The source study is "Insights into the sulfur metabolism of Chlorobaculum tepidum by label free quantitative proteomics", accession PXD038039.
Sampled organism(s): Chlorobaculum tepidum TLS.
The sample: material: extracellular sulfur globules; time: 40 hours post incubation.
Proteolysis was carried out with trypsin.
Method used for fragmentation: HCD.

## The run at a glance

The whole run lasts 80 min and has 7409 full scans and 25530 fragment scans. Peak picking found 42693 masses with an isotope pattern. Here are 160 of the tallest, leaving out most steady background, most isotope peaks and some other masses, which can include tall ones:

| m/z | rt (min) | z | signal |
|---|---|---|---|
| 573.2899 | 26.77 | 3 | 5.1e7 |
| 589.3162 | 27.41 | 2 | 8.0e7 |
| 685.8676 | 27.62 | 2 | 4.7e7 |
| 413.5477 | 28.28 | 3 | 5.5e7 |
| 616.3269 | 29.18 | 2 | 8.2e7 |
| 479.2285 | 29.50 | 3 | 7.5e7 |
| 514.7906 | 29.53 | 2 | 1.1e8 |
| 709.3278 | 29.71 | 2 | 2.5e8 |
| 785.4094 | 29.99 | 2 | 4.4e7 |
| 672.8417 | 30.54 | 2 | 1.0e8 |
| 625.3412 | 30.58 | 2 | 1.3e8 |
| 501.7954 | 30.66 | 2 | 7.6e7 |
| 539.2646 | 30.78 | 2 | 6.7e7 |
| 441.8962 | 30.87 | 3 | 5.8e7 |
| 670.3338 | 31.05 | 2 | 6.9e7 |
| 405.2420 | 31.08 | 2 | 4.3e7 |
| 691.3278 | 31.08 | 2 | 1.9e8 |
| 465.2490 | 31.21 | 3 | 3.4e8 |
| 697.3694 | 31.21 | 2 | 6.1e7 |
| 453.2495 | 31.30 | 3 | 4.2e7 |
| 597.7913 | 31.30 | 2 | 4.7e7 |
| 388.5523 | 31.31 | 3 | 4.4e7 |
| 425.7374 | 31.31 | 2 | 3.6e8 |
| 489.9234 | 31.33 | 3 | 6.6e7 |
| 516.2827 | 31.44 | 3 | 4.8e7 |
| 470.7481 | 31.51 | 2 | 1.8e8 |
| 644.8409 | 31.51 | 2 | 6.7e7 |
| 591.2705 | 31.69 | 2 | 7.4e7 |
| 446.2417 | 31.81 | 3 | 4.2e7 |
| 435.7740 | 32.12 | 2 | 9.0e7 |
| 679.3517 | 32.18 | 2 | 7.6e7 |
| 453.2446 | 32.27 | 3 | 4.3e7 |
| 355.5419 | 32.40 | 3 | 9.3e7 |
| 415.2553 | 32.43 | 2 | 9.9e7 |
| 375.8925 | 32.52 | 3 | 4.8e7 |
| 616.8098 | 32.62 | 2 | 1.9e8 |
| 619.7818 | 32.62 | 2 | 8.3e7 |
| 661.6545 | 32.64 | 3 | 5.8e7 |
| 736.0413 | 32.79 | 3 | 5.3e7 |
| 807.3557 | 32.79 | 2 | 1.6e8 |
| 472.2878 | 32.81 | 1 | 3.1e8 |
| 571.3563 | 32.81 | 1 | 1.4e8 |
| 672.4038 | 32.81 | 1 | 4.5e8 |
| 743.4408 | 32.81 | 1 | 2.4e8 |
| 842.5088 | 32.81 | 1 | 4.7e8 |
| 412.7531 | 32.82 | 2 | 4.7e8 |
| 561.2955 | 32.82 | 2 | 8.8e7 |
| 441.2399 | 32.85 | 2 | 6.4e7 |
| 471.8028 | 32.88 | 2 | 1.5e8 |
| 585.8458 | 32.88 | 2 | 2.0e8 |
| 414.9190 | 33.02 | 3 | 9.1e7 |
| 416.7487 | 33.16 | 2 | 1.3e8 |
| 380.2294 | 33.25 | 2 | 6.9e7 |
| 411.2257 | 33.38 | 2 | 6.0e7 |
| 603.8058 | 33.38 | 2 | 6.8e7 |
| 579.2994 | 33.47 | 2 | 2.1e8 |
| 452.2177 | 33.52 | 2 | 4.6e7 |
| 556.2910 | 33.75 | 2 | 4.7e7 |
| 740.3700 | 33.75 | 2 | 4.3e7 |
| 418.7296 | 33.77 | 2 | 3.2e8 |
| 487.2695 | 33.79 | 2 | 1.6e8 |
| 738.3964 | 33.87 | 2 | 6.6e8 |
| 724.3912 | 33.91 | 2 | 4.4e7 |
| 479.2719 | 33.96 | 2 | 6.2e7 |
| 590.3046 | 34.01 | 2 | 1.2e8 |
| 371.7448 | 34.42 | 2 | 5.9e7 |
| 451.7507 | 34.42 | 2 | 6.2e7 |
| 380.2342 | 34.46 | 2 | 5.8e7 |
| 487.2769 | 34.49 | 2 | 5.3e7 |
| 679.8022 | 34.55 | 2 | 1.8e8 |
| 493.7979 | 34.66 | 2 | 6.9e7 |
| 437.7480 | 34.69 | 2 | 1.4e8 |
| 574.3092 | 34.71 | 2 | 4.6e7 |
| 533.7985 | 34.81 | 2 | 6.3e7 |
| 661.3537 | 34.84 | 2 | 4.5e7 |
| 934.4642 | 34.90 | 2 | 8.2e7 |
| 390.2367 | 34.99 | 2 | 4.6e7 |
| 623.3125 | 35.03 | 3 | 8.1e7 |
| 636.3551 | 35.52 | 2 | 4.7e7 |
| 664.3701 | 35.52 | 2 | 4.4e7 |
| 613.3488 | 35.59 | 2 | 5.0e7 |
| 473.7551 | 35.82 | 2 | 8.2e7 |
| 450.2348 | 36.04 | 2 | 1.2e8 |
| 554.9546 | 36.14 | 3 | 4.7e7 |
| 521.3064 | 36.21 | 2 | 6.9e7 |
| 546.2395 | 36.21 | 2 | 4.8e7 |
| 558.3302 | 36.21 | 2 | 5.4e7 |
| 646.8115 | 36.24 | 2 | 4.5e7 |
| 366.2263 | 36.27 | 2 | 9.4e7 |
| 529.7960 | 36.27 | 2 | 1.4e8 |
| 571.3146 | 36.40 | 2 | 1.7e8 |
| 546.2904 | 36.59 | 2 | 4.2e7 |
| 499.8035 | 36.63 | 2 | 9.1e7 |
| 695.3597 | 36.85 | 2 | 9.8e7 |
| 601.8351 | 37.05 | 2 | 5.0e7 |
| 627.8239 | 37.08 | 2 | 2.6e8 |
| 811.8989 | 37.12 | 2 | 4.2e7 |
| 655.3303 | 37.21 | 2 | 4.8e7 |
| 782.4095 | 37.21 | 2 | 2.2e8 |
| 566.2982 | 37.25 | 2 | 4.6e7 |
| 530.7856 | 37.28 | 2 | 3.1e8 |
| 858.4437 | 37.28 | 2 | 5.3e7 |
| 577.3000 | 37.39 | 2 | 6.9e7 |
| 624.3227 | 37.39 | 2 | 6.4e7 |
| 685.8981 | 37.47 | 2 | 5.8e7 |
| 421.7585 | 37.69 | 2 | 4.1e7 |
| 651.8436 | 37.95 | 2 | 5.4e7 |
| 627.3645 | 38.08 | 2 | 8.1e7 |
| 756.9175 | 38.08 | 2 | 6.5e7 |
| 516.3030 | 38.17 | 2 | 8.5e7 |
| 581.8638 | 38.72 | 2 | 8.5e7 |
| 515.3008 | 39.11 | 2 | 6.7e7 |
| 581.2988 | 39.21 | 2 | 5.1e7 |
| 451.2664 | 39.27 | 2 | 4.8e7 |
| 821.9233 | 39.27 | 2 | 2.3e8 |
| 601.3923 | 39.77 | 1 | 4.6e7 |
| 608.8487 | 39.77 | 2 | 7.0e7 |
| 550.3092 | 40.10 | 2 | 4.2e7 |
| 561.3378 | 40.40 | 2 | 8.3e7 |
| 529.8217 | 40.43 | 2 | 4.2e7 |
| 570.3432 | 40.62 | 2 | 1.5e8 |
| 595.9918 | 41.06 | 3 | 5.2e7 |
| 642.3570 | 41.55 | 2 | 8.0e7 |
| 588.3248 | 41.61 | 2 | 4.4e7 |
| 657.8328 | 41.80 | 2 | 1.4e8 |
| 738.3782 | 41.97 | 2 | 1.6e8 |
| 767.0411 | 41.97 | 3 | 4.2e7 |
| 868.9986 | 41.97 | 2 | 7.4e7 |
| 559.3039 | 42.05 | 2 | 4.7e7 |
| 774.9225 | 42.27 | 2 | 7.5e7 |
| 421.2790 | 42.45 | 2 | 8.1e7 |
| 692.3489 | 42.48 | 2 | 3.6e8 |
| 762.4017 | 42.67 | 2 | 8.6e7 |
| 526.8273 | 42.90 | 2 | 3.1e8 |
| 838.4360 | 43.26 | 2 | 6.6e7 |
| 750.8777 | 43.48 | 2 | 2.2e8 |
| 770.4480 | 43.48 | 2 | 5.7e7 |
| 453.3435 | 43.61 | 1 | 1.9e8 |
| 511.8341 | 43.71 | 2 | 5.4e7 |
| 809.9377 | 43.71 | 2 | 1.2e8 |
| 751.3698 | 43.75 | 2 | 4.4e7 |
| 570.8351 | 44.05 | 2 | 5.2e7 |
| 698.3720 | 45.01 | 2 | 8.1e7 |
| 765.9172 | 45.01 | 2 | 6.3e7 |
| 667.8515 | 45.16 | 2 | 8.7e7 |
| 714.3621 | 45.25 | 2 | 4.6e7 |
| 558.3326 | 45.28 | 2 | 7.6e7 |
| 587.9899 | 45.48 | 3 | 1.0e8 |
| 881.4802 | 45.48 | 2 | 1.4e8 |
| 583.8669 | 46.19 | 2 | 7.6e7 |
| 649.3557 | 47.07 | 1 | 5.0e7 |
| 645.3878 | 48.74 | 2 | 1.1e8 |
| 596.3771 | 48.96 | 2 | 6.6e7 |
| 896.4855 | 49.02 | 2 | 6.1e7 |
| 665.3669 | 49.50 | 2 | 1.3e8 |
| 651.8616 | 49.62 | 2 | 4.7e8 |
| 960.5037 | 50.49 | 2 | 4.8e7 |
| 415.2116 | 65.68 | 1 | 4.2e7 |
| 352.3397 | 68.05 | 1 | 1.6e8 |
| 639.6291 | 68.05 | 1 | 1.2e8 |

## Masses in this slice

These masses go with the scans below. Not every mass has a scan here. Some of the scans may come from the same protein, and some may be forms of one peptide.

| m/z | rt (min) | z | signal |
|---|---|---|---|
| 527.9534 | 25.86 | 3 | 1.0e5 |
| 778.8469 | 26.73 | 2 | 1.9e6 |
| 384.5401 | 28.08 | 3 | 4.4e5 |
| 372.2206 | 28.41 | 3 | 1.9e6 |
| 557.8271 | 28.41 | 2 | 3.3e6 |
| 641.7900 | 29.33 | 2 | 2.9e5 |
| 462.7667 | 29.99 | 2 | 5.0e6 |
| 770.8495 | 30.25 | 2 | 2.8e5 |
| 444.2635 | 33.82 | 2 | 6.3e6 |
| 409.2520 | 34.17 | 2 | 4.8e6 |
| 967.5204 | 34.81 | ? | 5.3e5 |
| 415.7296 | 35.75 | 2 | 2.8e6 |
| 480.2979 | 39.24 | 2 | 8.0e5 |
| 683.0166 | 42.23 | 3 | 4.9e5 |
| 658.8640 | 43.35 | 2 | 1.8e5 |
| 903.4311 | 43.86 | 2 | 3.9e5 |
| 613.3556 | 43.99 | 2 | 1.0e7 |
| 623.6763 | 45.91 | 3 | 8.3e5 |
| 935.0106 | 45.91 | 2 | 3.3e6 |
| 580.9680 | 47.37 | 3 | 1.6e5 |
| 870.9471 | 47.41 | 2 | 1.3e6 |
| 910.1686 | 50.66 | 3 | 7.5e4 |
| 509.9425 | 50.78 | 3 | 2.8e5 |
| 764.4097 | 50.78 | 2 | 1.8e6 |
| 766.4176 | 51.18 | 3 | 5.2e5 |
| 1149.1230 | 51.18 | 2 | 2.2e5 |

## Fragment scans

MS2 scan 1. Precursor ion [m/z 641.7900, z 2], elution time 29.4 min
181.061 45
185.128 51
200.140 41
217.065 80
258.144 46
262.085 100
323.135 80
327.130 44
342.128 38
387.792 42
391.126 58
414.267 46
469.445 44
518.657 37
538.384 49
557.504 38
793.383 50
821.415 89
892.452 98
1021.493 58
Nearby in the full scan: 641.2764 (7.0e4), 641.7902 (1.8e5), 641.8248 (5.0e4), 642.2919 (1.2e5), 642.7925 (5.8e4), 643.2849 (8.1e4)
Best hit: M[Oxidation]NEANTW[Dioxidation]LQK, 35%
Ion assignments: 262.085 [b(2)]; 892.452 [y(7)]; 821.415 [y(6)]; 391.126 [b(3)]; 1021.493 [y(8)]; 258.144 [y(2)-NH3]; 327.130 [b(3)-CH4SO]

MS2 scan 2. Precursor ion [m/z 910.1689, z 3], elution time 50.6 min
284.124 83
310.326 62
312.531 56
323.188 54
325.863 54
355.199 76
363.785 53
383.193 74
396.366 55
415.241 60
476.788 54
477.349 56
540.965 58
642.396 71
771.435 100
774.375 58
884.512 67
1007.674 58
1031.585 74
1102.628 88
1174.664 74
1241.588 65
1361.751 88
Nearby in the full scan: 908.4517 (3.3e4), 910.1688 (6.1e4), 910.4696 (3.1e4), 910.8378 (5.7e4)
Best hit: FVGKLPETLPEGVSTAAFLEGTLPVR, 60%
Ion assignments: 771.435 [b(7)]; 1102.628 [y(10)]; 1361.751 [y(13)]; 284.124 [int PEG]; 383.193 [int PEGV]; 1031.585 [y(9)]; 642.396 [b(6)]; 884.512 [y(8)]; 415.241 [b(4)-NH3]

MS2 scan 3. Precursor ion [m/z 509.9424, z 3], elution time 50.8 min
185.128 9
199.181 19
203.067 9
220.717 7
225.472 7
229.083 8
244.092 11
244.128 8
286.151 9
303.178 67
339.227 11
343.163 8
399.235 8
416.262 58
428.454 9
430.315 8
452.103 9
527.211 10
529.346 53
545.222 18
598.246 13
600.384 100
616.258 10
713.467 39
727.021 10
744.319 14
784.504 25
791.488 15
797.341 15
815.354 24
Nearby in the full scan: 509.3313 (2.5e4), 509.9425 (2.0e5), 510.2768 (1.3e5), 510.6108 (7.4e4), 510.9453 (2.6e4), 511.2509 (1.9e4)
Best hit: SDGEGVAQALALLGAR, 99%
Ion assignments: 600.384 [y(6)]; 303.178 [y(3)]; 416.262 [y(4)]; 529.346 [y(5)]; 713.467 [y(7)]; 784.504 [y(8)]; 815.354 [b(9)]; 545.222 [b(6)]; 797.341 [b(9)-H2O]; 744.319 [b(8)]; 598.246 [b(7)-H2O]; 244.092 [int GEG]; 527.211 [b(6)-H2O]; 616.258 [b(7)]; 286.151 [y(3)-NH3]; 203.067 [b(2)]; 185.128 [int AL]; 343.163 [int GEGV]; 399.235 [y(4)-NH3]

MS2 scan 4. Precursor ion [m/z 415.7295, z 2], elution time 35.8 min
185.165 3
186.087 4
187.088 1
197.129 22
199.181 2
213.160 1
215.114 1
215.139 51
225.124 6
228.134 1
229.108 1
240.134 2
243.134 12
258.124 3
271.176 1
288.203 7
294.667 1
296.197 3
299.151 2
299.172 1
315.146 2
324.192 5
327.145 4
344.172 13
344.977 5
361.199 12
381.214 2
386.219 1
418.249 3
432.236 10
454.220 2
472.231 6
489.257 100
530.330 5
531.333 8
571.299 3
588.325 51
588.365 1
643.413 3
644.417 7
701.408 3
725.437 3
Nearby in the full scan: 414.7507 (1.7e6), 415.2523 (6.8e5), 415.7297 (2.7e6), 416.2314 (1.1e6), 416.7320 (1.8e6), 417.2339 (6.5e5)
Best hit: ELVGAWR, 99%
Ion assignments: 489.257 [y(4)]; 588.325 [y(5)]; 215.139 [a(2)]; 344.172 [y(2)-NH3]; 361.199 [y(2)]; 243.134 [b(2)]; 432.236 [y(3)]; 225.124 [b(2)-H2O]; 472.231 [y(4)-NH3]; 324.192 [b(3)-H2O]; 185.165 [int LV-CO]; 258.124 [int AW]; 701.408 [y(6)]; 571.299 [y(5)-NH3]; 381.214 [b(4)-H2O]; 315.146 [int GAW]; 228.134 [int VGA]; 294.667 [y(5)++]; 213.160 [int LV]

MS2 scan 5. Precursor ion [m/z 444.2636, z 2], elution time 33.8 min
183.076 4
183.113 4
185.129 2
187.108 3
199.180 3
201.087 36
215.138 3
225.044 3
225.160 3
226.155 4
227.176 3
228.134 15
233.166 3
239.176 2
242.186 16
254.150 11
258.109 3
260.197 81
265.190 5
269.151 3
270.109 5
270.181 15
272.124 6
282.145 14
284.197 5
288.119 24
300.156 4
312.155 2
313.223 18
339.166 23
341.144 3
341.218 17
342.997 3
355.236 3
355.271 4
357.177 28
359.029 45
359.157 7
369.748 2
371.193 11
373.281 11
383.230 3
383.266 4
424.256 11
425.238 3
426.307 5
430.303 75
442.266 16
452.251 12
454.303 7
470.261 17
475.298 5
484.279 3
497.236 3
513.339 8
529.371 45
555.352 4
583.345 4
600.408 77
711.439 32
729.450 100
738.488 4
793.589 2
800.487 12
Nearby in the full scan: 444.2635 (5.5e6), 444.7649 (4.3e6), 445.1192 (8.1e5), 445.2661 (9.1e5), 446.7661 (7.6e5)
Best hit: SAEAVGILK, 99%
Ion assignments: 729.450 [y(7)]; 260.197 [y(2)]; 600.408 [y(6)]; 430.303 [y(4)]; 529.371 [y(5)]; 201.087 [int AE]; 711.439 [y(7)-H2O]; 357.177 [int EAVG]; 288.119 [b(3)]; 341.218 [int AVGI]; 242.186 [y(2)-H2O]; 270.181 [int VGI]; 228.134 [int AVG]; 282.145 [int EAV-H2O]; 800.487 [y(8)]; 371.193 [int AEAV]; 373.281 [y(3)]; 359.157 [b(4)]; 272.124 [int AEA]; 265.190 [y(5)++]; 284.197 [int GIL]; 270.109 [b(3)-H2O]; 183.076 [int AE-H2O]; 300.156 [int EAV]; 355.271 [y(3)-H2O]; 383.266 [int VGIL]; 497.236 [b(6)-H2O]; 199.180 [int IL-CO]; 227.176 [int IL]; 341.144 [b(4)-H2O]

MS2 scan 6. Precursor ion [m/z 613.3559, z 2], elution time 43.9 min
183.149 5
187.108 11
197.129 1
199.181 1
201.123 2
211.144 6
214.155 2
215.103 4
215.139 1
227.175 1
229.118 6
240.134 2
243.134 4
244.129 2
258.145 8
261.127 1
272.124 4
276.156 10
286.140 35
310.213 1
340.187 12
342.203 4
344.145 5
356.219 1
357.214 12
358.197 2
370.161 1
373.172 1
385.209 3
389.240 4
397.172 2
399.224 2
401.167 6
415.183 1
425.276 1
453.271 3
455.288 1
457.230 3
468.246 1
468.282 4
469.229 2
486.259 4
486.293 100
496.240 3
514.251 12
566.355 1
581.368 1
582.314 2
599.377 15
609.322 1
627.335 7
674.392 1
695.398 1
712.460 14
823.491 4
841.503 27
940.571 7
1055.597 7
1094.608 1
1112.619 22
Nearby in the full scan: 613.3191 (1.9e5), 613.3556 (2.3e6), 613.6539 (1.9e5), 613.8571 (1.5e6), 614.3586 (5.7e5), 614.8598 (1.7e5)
Best hit: IGDVELIPLEK, 99%
Ion assignments: 486.293 [y(4)]; 286.140 [b(3)]; 841.503 [y(7)]; 1112.619 [y(10)]; 599.377 [y(5)]; 712.460 [y(6)]; 357.214 [a(4)]; 340.187 [int PLE]; 514.251 [b(5)]; 187.108 [int DV-CO]; 276.156 [y(2)]; 258.145 [a(3)]; 940.571 [y(8)]; 627.335 [b(6)]; 1055.597 [y(9)]; 211.144 [int IP]; 401.167 [int GDVE]; 229.118 [int VE]; 344.145 [int DVE]; 183.149 [int IP-CO]; 823.491 [y(7)-H2O]; 272.124 [int GDV]; 486.259 [a(5)]; 342.203 [int VEL]; 243.134 [int EL]; 389.240 [y(3)]; 468.282 [y(4)-H2O]; 215.103 [int DV]; 457.230 [int DVEL]; 453.271 [int ELIP]; 385.209 [b(4)]; 496.240 [b(5)-H2O]; 201.123 [int VE-CO]; 199.181 [int LI-CO]; 356.219 [int ELI]; 1094.608 [y(10)-H2O]; 455.288 [int VELI]; 227.175 [int LI]; 215.139 [int EL-CO]; 609.322 [b(6)-H2O]; 581.368 [y(5)-H2O]

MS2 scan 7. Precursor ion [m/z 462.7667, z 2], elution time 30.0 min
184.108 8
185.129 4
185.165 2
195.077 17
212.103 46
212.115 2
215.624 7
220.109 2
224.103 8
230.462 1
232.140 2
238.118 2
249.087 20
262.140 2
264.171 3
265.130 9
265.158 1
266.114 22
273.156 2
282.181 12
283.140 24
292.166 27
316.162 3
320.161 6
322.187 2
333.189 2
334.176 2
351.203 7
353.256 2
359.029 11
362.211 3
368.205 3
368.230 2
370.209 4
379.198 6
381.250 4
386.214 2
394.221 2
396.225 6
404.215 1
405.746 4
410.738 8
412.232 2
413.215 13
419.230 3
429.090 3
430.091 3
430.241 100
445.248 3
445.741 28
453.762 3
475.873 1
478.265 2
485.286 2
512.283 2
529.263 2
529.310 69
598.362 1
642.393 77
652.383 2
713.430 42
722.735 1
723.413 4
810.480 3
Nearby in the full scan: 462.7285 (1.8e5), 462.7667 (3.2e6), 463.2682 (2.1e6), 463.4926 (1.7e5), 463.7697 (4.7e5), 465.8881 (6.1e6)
Best hit: NPAIVPTGR, 99%
Ion assignments: 430.241 [y(4)]; 642.393 [y(6)]; 529.310 [y(5)]; 212.103 [b(2)]; 713.430 [y(7)]; 283.140 [b(3)]; 266.114 [b(3)-NH3]; 195.077 [b(2)-NH3]; 413.215 [y(4)-NH3]; 282.181 [int PAI]; 265.130 [b(3)-H2O]; 184.108 [a(2)]; 215.624 [y(4)++]; 379.198 [b(4)-NH3]; 396.225 [b(4)]; 381.250 [int PAIV]; 405.746 [y(8)++]; 185.129 [int AI]; 810.480 [y(8)]; 316.162 [y(3)-NH3]; 453.762 [precursor-H2O++]; 412.232 [y(4)-H2O]; 368.230 [a(4)]; 333.189 [y(3)]; 478.265 [b(5)-NH3]; 512.283 [y(5)-NH3]; 232.140 [y(2)]; 265.158 [y(5)++]

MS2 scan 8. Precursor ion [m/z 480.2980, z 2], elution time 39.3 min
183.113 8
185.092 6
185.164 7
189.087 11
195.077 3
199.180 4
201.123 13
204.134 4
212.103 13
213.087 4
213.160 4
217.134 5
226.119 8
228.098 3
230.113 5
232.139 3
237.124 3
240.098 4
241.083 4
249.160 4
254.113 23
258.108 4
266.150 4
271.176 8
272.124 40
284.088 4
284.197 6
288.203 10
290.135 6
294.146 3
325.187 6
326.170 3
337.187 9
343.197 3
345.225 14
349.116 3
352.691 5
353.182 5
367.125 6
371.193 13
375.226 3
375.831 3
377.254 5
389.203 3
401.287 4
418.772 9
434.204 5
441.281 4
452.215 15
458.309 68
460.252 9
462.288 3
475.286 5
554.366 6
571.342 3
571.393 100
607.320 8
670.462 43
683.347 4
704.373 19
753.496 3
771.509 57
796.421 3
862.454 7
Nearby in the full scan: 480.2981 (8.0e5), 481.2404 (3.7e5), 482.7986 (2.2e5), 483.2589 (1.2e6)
Best hit: STTVIGIIR, 99%
Ion assignments: 571.393 [y(5)]; 458.309 [y(4)]; 771.509 [y(7)]; 670.462 [y(6)]; 272.124 [b(3)-H2O]; 371.193 [b(4)-H2O]; 201.123 [int TV]; 189.087 [b(2)]; 288.203 [y(2)]; 183.113 [int TV-H2O]; 271.176 [y(2)-NH3]; 185.164 [int VI-CO]; 290.135 [b(3)]; 284.197 [int IGI]; 554.366 [y(5)-NH3]; 377.254 [y(7)-H2O++]; 213.160 [int VI]; 441.281 [y(4)-NH3]; 401.287 [y(3)]; 753.496 [y(7)-H2O]; 389.203 [b(4)]

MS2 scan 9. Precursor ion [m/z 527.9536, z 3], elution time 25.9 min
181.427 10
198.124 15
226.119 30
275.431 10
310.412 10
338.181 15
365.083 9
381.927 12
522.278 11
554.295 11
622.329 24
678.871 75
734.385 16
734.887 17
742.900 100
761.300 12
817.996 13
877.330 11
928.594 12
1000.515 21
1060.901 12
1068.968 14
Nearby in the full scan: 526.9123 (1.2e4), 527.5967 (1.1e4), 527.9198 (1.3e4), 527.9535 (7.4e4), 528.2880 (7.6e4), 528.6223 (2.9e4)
Best hit: no reliable match

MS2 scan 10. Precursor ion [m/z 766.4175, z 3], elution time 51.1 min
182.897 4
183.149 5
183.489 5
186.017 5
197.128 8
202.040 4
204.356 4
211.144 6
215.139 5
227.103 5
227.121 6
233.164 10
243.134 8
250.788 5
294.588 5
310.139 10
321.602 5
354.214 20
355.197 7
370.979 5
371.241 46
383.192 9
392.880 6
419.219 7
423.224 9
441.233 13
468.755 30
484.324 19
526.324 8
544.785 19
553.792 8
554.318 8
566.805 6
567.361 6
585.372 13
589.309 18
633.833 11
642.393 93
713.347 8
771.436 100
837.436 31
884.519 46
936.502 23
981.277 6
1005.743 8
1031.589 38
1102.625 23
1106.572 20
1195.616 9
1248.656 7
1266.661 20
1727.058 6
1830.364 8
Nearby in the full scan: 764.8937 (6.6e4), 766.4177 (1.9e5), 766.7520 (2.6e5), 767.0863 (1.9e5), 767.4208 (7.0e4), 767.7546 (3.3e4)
Best hit: LPETLPEGVSTAAFLEGTLPVR, 99%
Ion assignments: 771.436 [y(7)]; 642.393 [y(6)]; 884.519 [y(8)]; 371.241 [y(3)]; 1031.589 [y(9)]; 837.436 [b(8)]; 1102.625 [y(10)]; 936.502 [b(9)]; 1266.661 [b(13)]; 1106.572 [b(11)-H2O]; 354.214 [y(3)-NH3]; 484.324 [y(4)]; 441.233 [b(4)]; 585.372 [y(5)]; 423.224 [b(4)-H2O]; 1195.616 [b(12)]; 383.192 [int PEGV]; 526.324 [a(5)]; 554.318 [b(5)]; 243.134 [int LE]; 197.128 [int PV]; 1248.656 [b(13)-H2O]; 211.144 [b(2)]; 567.361 [y(5)-H2O]; 183.149 [a(2)]; 215.139 [int TL]; 227.103 [int PE]

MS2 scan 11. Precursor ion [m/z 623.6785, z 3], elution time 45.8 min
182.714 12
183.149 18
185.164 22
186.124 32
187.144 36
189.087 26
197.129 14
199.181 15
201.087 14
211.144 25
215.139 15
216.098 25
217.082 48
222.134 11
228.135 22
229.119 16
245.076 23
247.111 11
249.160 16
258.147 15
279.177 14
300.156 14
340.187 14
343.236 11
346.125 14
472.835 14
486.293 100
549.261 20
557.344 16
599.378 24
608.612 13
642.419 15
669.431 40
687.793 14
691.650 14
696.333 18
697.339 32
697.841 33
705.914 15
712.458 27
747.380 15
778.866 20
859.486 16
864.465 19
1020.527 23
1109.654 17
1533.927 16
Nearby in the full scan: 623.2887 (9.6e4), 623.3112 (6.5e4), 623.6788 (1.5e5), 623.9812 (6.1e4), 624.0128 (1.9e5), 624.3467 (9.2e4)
Compared with scan 6, this peptide measures about 643.32 Da heavier. Recurring here: scan 6's y(4), y(5) and y(6).
Best hit: TDELGKIGDVELIPLEK, 90%
Ion assignments: 486.293 [y(4)]; 217.082 [b(2)]; 712.458 [y(6)]; 189.087 [a(2)]; 599.378 [y(5)]; 705.914 [y(13)++]; 258.147 [y(2)-H2O]; 340.187 [int PLE]; 300.156 [int ELG]; 346.125 [b(3)]

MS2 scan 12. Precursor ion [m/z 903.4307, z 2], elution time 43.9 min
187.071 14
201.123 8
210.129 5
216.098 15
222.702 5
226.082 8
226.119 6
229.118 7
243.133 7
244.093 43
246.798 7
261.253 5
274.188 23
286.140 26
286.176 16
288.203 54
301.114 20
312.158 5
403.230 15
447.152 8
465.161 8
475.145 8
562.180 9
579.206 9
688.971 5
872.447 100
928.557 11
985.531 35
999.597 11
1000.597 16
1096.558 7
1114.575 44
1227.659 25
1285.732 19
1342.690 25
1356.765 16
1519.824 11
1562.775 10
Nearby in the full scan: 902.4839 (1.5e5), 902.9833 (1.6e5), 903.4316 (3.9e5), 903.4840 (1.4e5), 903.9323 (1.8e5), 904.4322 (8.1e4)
Best hit: NEGYDIELPASVDDLR, 99%
Ion assignments: 872.447 [y(8)]; 288.203 [y(2)]; 1114.575 [y(10)]; 244.093 [b(2)]; 985.531 [y(9)]; 1227.659 [y(11)]; 1342.690 [y(12)]; 301.114 [b(3)]; 403.230 [y(3)]; 216.098 [a(2)]; 187.071 [int EG]; 1562.775 [y(14)]; 579.206 [b(5)]; 562.180 [b(5)-NH3]; 226.082 [b(2)-H2O]; 465.161 [int EGYD]; 447.152 [b(4)-NH3]; 201.123 [int DI-CO]; 243.133 [int IE]; 1096.558 [y(10)-H2O]; 229.118 [int DI]

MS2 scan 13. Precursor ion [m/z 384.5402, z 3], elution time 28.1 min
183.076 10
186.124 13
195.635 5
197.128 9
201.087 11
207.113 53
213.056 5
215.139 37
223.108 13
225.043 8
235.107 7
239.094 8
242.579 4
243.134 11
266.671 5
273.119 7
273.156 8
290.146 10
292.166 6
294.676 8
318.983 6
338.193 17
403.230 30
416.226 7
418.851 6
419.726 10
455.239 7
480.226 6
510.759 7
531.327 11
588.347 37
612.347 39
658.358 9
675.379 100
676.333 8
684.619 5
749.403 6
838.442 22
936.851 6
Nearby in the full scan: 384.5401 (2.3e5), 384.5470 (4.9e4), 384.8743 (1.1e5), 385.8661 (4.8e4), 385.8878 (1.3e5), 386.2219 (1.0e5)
Best hit: LEAYSGKLDR, 99%
Ion assignments: 675.379 [y(6)]; 207.113 [int AY-CO]; 588.347 [y(5)]; 215.139 [a(2)]; 403.230 [y(3)]; 838.442 [y(7)]; 338.193 [y(6)++]; 186.124 [int GK]; 531.327 [y(4)]; 201.087 [int EA]; 243.134 [b(2)]; 183.076 [int EA-H2O]; 419.726 [y(7)++]; 290.146 [y(2)]; 658.358 [y(6)-NH3]; 294.676 [y(5)++]; 273.156 [int SGK]; 510.759 [y(9)-H2O++]; 235.107 [int AY]; 273.119 [y(2)-NH3]; 455.239 [y(8)++]

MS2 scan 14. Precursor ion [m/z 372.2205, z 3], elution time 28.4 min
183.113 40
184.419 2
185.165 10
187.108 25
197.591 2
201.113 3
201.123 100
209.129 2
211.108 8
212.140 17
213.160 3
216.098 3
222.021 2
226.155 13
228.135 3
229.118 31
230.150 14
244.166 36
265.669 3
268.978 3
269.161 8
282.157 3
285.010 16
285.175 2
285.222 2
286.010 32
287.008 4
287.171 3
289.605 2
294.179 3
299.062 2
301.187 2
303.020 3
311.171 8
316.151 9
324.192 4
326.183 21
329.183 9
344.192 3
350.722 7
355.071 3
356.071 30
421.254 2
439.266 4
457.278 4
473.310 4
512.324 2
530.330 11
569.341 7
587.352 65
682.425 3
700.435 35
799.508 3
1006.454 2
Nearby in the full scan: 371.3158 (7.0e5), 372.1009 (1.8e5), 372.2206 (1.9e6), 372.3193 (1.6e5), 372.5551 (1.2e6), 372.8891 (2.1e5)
Best hit: SVEVLGGTKPK, 99%
Ion assignments: 587.352 [y(6)]; 244.166 [y(2)]; 700.435 [y(7)]; 187.108 [b(2)]; 226.155 [y(2)-H2O]; 530.330 [y(5)]; 316.151 [b(3)]; 329.183 [int LGGT]; 269.161 [int GTK-H2O]; 350.722 [y(7)++]; 569.341 [y(6)-H2O]; 473.310 [y(4)]; 682.425 [y(7)-H2O]; 294.179 [y(6)++]; 265.669 [y(5)++]; 799.508 [y(8)]; 228.135 [int LGG]; 344.192 [int GGTK]; 287.171 [int GTK]; 216.098 [int GGT]; 285.175 [y(6)-H2O++]; 512.324 [y(5)-H2O]

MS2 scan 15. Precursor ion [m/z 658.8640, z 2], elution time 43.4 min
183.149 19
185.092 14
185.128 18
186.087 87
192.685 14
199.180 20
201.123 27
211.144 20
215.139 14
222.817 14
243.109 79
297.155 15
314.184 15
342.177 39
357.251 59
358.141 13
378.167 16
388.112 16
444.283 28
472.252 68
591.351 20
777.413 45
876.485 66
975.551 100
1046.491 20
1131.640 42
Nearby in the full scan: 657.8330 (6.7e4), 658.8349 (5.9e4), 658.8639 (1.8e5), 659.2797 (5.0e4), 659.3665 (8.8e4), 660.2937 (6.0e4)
Best hit: NAGVVVADFSPLK, 99%
Ion assignments: 975.551 [y(9)]; 186.087 [b(2)]; 243.109 [b(3)]; 876.485 [y(8)]; 357.251 [y(3)]; 777.413 [y(7)]; 1131.640 [y(11)]; 342.177 [b(4)]; 444.283 [y(4)]; 591.351 [y(5)]; 211.144 [int PL]; 183.149 [int PL-CO]; 314.184 [a(4)]; 185.092 [int SP]

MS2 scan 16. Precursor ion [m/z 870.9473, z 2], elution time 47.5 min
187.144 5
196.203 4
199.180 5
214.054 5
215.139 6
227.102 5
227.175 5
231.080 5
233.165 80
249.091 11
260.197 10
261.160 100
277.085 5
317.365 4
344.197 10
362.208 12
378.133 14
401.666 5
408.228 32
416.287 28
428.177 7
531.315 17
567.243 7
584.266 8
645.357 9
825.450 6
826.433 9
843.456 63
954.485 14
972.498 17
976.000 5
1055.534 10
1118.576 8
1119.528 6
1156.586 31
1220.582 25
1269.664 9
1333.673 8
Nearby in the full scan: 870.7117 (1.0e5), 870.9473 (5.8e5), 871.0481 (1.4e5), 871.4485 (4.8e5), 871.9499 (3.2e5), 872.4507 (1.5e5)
Best hit: FLFITM[Oxidation]EPTNN[Deamidated]GVLK, 99%
Ion assignments: 261.160 [b(2)]; 233.165 [a(2)]; 843.456 [y(8)]; 408.228 [b(3)]; 1156.586 [y(11)-CH4SO]; 416.287 [y(4)]; 1220.582 [y(11)]; 531.315 [y(5)]; 972.498 [y(9)]; 954.485 [y(9)-H2O]; 378.133 [int TM[Oxidation]E]; 362.208 [int FIT]; 249.091 [int TM[Oxidation]]; 260.197 [y(2)]; 1055.534 [y(10)-CH4SO]; 344.197 [int FIT-H2O]; 645.357 [y(6)]; 1269.664 [y(12)-CH4SO]; 826.433 [y(8)-NH3]; 584.266 [int PTNN[Deamidated]GV]; 1333.673 [y(12)]; 428.177 [int PTNN[Deamidated]]; 825.450 [y(8)-H2O]; 1119.528 [y(10)]; 215.139 [int IT]; 231.080 [int TM[Oxidation]-H2O]; 277.085 [int M[Oxidation]E]; 187.144 [int IT-CO]; 227.102 [int EP]

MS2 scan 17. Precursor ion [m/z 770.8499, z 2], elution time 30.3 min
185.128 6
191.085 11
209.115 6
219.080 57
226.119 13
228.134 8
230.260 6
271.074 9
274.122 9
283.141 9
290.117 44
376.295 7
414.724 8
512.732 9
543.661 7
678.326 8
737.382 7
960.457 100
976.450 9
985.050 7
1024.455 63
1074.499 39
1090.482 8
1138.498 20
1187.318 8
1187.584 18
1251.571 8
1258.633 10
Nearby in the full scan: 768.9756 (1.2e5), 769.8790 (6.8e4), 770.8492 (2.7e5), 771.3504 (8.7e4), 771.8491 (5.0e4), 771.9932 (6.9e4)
Best hit: M[Oxidation]AALNPNATM[Oxidation]SMTR, 45% / M[Oxidation]AALNPNATMSM[Oxidation]TR, 40%
These differ only in where the modification sits.
Ion assignments (first sequence): 960.457 [y(9)-CH4SO]; 1024.455 [y(9)]; 219.080 [b(2)]; 290.117 [b(3)]; 1074.499 [y(10)-CH4SO]; 1138.498 [y(10)]; 1187.584 [y(11)-CH4SO]; 226.119 [b(3)-CH4SO]; 191.085 [a(2)]; 283.141 [int PNA]; 512.732 [y(9)++]; 1251.571 [y(11)]; 228.134 [int LN]; 678.326 [y(6)-CH4SO]; 185.128 [int AL]

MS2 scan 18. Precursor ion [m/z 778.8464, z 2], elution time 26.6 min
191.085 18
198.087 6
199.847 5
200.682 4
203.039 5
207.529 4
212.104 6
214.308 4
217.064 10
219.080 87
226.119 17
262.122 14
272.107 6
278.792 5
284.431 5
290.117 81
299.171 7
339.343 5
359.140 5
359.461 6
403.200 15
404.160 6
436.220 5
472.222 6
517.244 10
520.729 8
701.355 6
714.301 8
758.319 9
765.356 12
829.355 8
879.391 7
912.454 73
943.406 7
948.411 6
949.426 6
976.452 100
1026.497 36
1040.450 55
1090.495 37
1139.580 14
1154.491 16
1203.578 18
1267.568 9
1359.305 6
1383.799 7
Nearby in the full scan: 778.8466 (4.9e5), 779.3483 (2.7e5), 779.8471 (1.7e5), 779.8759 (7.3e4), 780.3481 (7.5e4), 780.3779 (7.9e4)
Best hit: M[Oxidation]AALNPNATMSM[Dioxidation]TR, 45% / M[Oxidation]AALNPNATM[Dioxidation]SMTR, 40%
These differ only in where the modification sits.
Ion assignments (first sequence): 219.080 [b(2)]; 290.117 [b(3)]; 1040.450 [y(9)]; 191.085 [a(2)]; 226.119 [b(3)-CH4SO]; 1154.491 [y(10)]; 403.200 [b(4)]; 262.122 [a(3)]; 517.244 [b(5)]; 758.319 [y(6)]; 1267.568 [y(11)]; 520.729 [y(9)++]; 829.355 [y(7)]; 299.171 [int ALN]; 943.406 [y(8)]; 272.107 [b(3)-H2O]; 212.104 [int NP]

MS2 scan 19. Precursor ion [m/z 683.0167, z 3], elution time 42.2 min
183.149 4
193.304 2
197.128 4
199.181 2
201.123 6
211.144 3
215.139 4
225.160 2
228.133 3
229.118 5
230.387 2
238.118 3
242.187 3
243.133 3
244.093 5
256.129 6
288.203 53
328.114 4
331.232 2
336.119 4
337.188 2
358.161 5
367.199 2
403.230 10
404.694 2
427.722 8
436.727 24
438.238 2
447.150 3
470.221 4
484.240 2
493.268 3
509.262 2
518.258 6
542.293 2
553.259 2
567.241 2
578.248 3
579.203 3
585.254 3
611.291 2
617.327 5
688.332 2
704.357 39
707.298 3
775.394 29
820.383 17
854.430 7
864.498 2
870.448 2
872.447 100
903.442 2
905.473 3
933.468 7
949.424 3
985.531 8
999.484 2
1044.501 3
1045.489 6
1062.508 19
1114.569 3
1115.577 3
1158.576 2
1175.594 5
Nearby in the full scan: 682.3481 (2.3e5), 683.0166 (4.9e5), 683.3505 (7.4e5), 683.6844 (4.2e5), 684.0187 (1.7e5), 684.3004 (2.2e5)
Relative to scan 12, this peptide measures about 241.18 Da heavier. Recurring here: scan 12's y(2), y(3), y(8), y(9) and y(10). Moved by the same mass: scan 12's b(3) to 542.293 (b(5) here), b(5) to 820.383 (b(7) here).
Best hit: LKNEGYDIELPASVDDLR, 99%
Ion assignments: 872.447 [y(8)]; 288.203 [y(2)]; 704.357 [y(6)]; 775.394 [y(7)]; 436.727 [y(8)++]; 1062.508 [b(9)]; 820.383 [b(7)]; 403.230 [y(3)]; 985.531 [y(9)]; 427.722 [y(8)-H2O++]; 933.468 [b(8)]; 854.430 [y(8)-H2O]; 1045.489 [b(9)-NH3]; 201.123 [int DI-CO]; 518.258 [y(4)]; 256.129 [int PAS]; 617.327 [y(5)]; 229.118 [int DI]; 244.093 [int NE]; 358.161 [int DIE]; 1175.594 [b(10)]; 183.149 [int LP-CO]; 215.139 [int IE-CO]; 470.221 [int PASVD]; 336.119 [int GYD]; 243.133 [int IE]; 1115.577 [y(10) iso1]; 211.144 [int LP]; 1114.569 [y(10)]; 242.187 [b(2)]; 585.254 [int PASVDD]; 1044.501 [b(9)-H2O]; 493.268 [y(9)++]; 905.473 [a(8)]; 238.118 [int PAS-H2O]; 1158.576 [b(10)-NH3]; 542.293 [b(5)]; 688.332 [b(6)-NH3]; 225.160 [b(2)-NH3]

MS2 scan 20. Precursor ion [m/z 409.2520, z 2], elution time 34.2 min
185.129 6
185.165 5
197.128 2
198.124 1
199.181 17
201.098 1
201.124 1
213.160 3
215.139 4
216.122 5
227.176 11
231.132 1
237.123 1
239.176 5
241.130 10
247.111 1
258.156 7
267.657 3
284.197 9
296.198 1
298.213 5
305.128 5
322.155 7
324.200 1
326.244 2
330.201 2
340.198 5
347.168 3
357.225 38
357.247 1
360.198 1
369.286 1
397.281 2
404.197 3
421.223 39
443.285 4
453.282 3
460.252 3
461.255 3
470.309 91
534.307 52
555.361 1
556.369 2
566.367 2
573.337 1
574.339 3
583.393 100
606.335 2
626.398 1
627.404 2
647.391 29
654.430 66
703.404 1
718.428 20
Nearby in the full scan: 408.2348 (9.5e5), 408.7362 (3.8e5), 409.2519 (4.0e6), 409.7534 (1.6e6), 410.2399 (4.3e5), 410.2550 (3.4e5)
Best hit: VAILVM[Oxidation]R, 99%
Ion assignments: 583.393 [y(5)-CH4SO]; 470.309 [y(4)-CH4SO]; 654.430 [y(6)-CH4SO]; 534.307 [y(4)]; 421.223 [y(3)]; 357.225 [y(3)-CH4SO]; 647.391 [y(5)]; 718.428 [y(6)]; 284.197 [b(3)]; 322.155 [y(2)]; 258.156 [y(2)-CH4SO]; 298.213 [int AIL]; 305.128 [y(2)-NH3]; 404.197 [y(3)-NH3]; 267.657 [y(4)++]; 397.281 [b(4)]; 326.244 [int ILV]; 360.198 [int LVM[Oxidation]]; 324.200 [y(5)++]; 369.286 [a(4)]

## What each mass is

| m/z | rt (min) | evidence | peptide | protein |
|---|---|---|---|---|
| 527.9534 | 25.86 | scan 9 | unassigned | - |
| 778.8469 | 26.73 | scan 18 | M[Oxidation]AALNPNATMSM[Dioxidation]TR (site uncertain) | bchH-1 |
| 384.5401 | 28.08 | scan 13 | LEAYSGKLDR | hslV |
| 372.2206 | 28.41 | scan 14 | SVEVLGGTKPK | bchH-1 |
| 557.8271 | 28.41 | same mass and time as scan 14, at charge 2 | SVEVLGGTKPK | bchH-1 |
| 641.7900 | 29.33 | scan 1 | M[Oxidation]NEANTW[Dioxidation]LQK (only a guess) | bchH-1, if the peptide is right |
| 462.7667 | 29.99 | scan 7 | NPAIVPTGR | bchH-1 |
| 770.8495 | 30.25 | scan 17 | M[Oxidation]AALNPNATM[Oxidation]SMTR (site uncertain) | bchH-1 |
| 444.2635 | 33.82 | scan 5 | SAEAVGILK | bchH-1 |
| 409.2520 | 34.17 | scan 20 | VAILVM[Oxidation]R | bchH-1 |
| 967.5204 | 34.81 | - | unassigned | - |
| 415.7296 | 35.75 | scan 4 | ELVGAWR | bchH-1 |
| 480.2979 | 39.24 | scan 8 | STTVIGIIR | hslV |
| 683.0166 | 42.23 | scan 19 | LKNEGYDIELPASVDDLR | bchH-1 |
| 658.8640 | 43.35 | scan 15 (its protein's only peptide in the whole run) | NAGVVVADFSPLK | phr (rests on one peptide) |
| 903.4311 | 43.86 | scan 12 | NEGYDIELPASVDDLR | bchH-1 |
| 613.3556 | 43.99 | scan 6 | IGDVELIPLEK | bchH-1 |
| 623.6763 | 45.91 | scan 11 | TDELGKIGDVELIPLEK | bchH-1 |
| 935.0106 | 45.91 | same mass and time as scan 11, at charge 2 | TDELGKIGDVELIPLEK | bchH-1 |
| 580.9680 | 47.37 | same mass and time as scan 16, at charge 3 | FLFITM[Oxidation]EPTNN[Deamidated]GVLK | bchH-1 |
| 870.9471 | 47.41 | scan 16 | FLFITM[Oxidation]EPTNN[Deamidated]GVLK | bchH-1 |
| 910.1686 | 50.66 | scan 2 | FVGKLPETLPEGVSTAAFLEGTLPVR (uncertain) | bchH-1, if the peptide is right |
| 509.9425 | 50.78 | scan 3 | SDGEGVAQALALLGAR | bchH-1 |
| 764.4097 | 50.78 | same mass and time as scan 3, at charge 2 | SDGEGVAQALALLGAR | bchH-1 |
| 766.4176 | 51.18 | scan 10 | LPETLPEGVSTAAFLEGTLPVR | bchH-1 |
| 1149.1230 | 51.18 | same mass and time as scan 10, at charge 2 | LPETLPEGVSTAAFLEGTLPVR | bchH-1 |

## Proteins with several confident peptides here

- Scans 3, 4, 5, 6, 7, 10, 11, 12, 14, 16, 17, 18, 19 and 20: 13 peptides of magnesium chelatase (bchH-1, Q8KB39). These scans cover residues 3-17, 239-245, 318-326, 449-466, 654-660, 791-812, 874-882, 935-950, 953-969, 1126-1136 and 1225-1238 of its 1278 residues. Scans 1 and 2 may belong here too.
- Scans 8 and 13: 2 peptides of ATP-dependent protease subunit HslV (hslV, Q8KD62). These scans cover residues 10-18 and 74-83 of its 181 residues.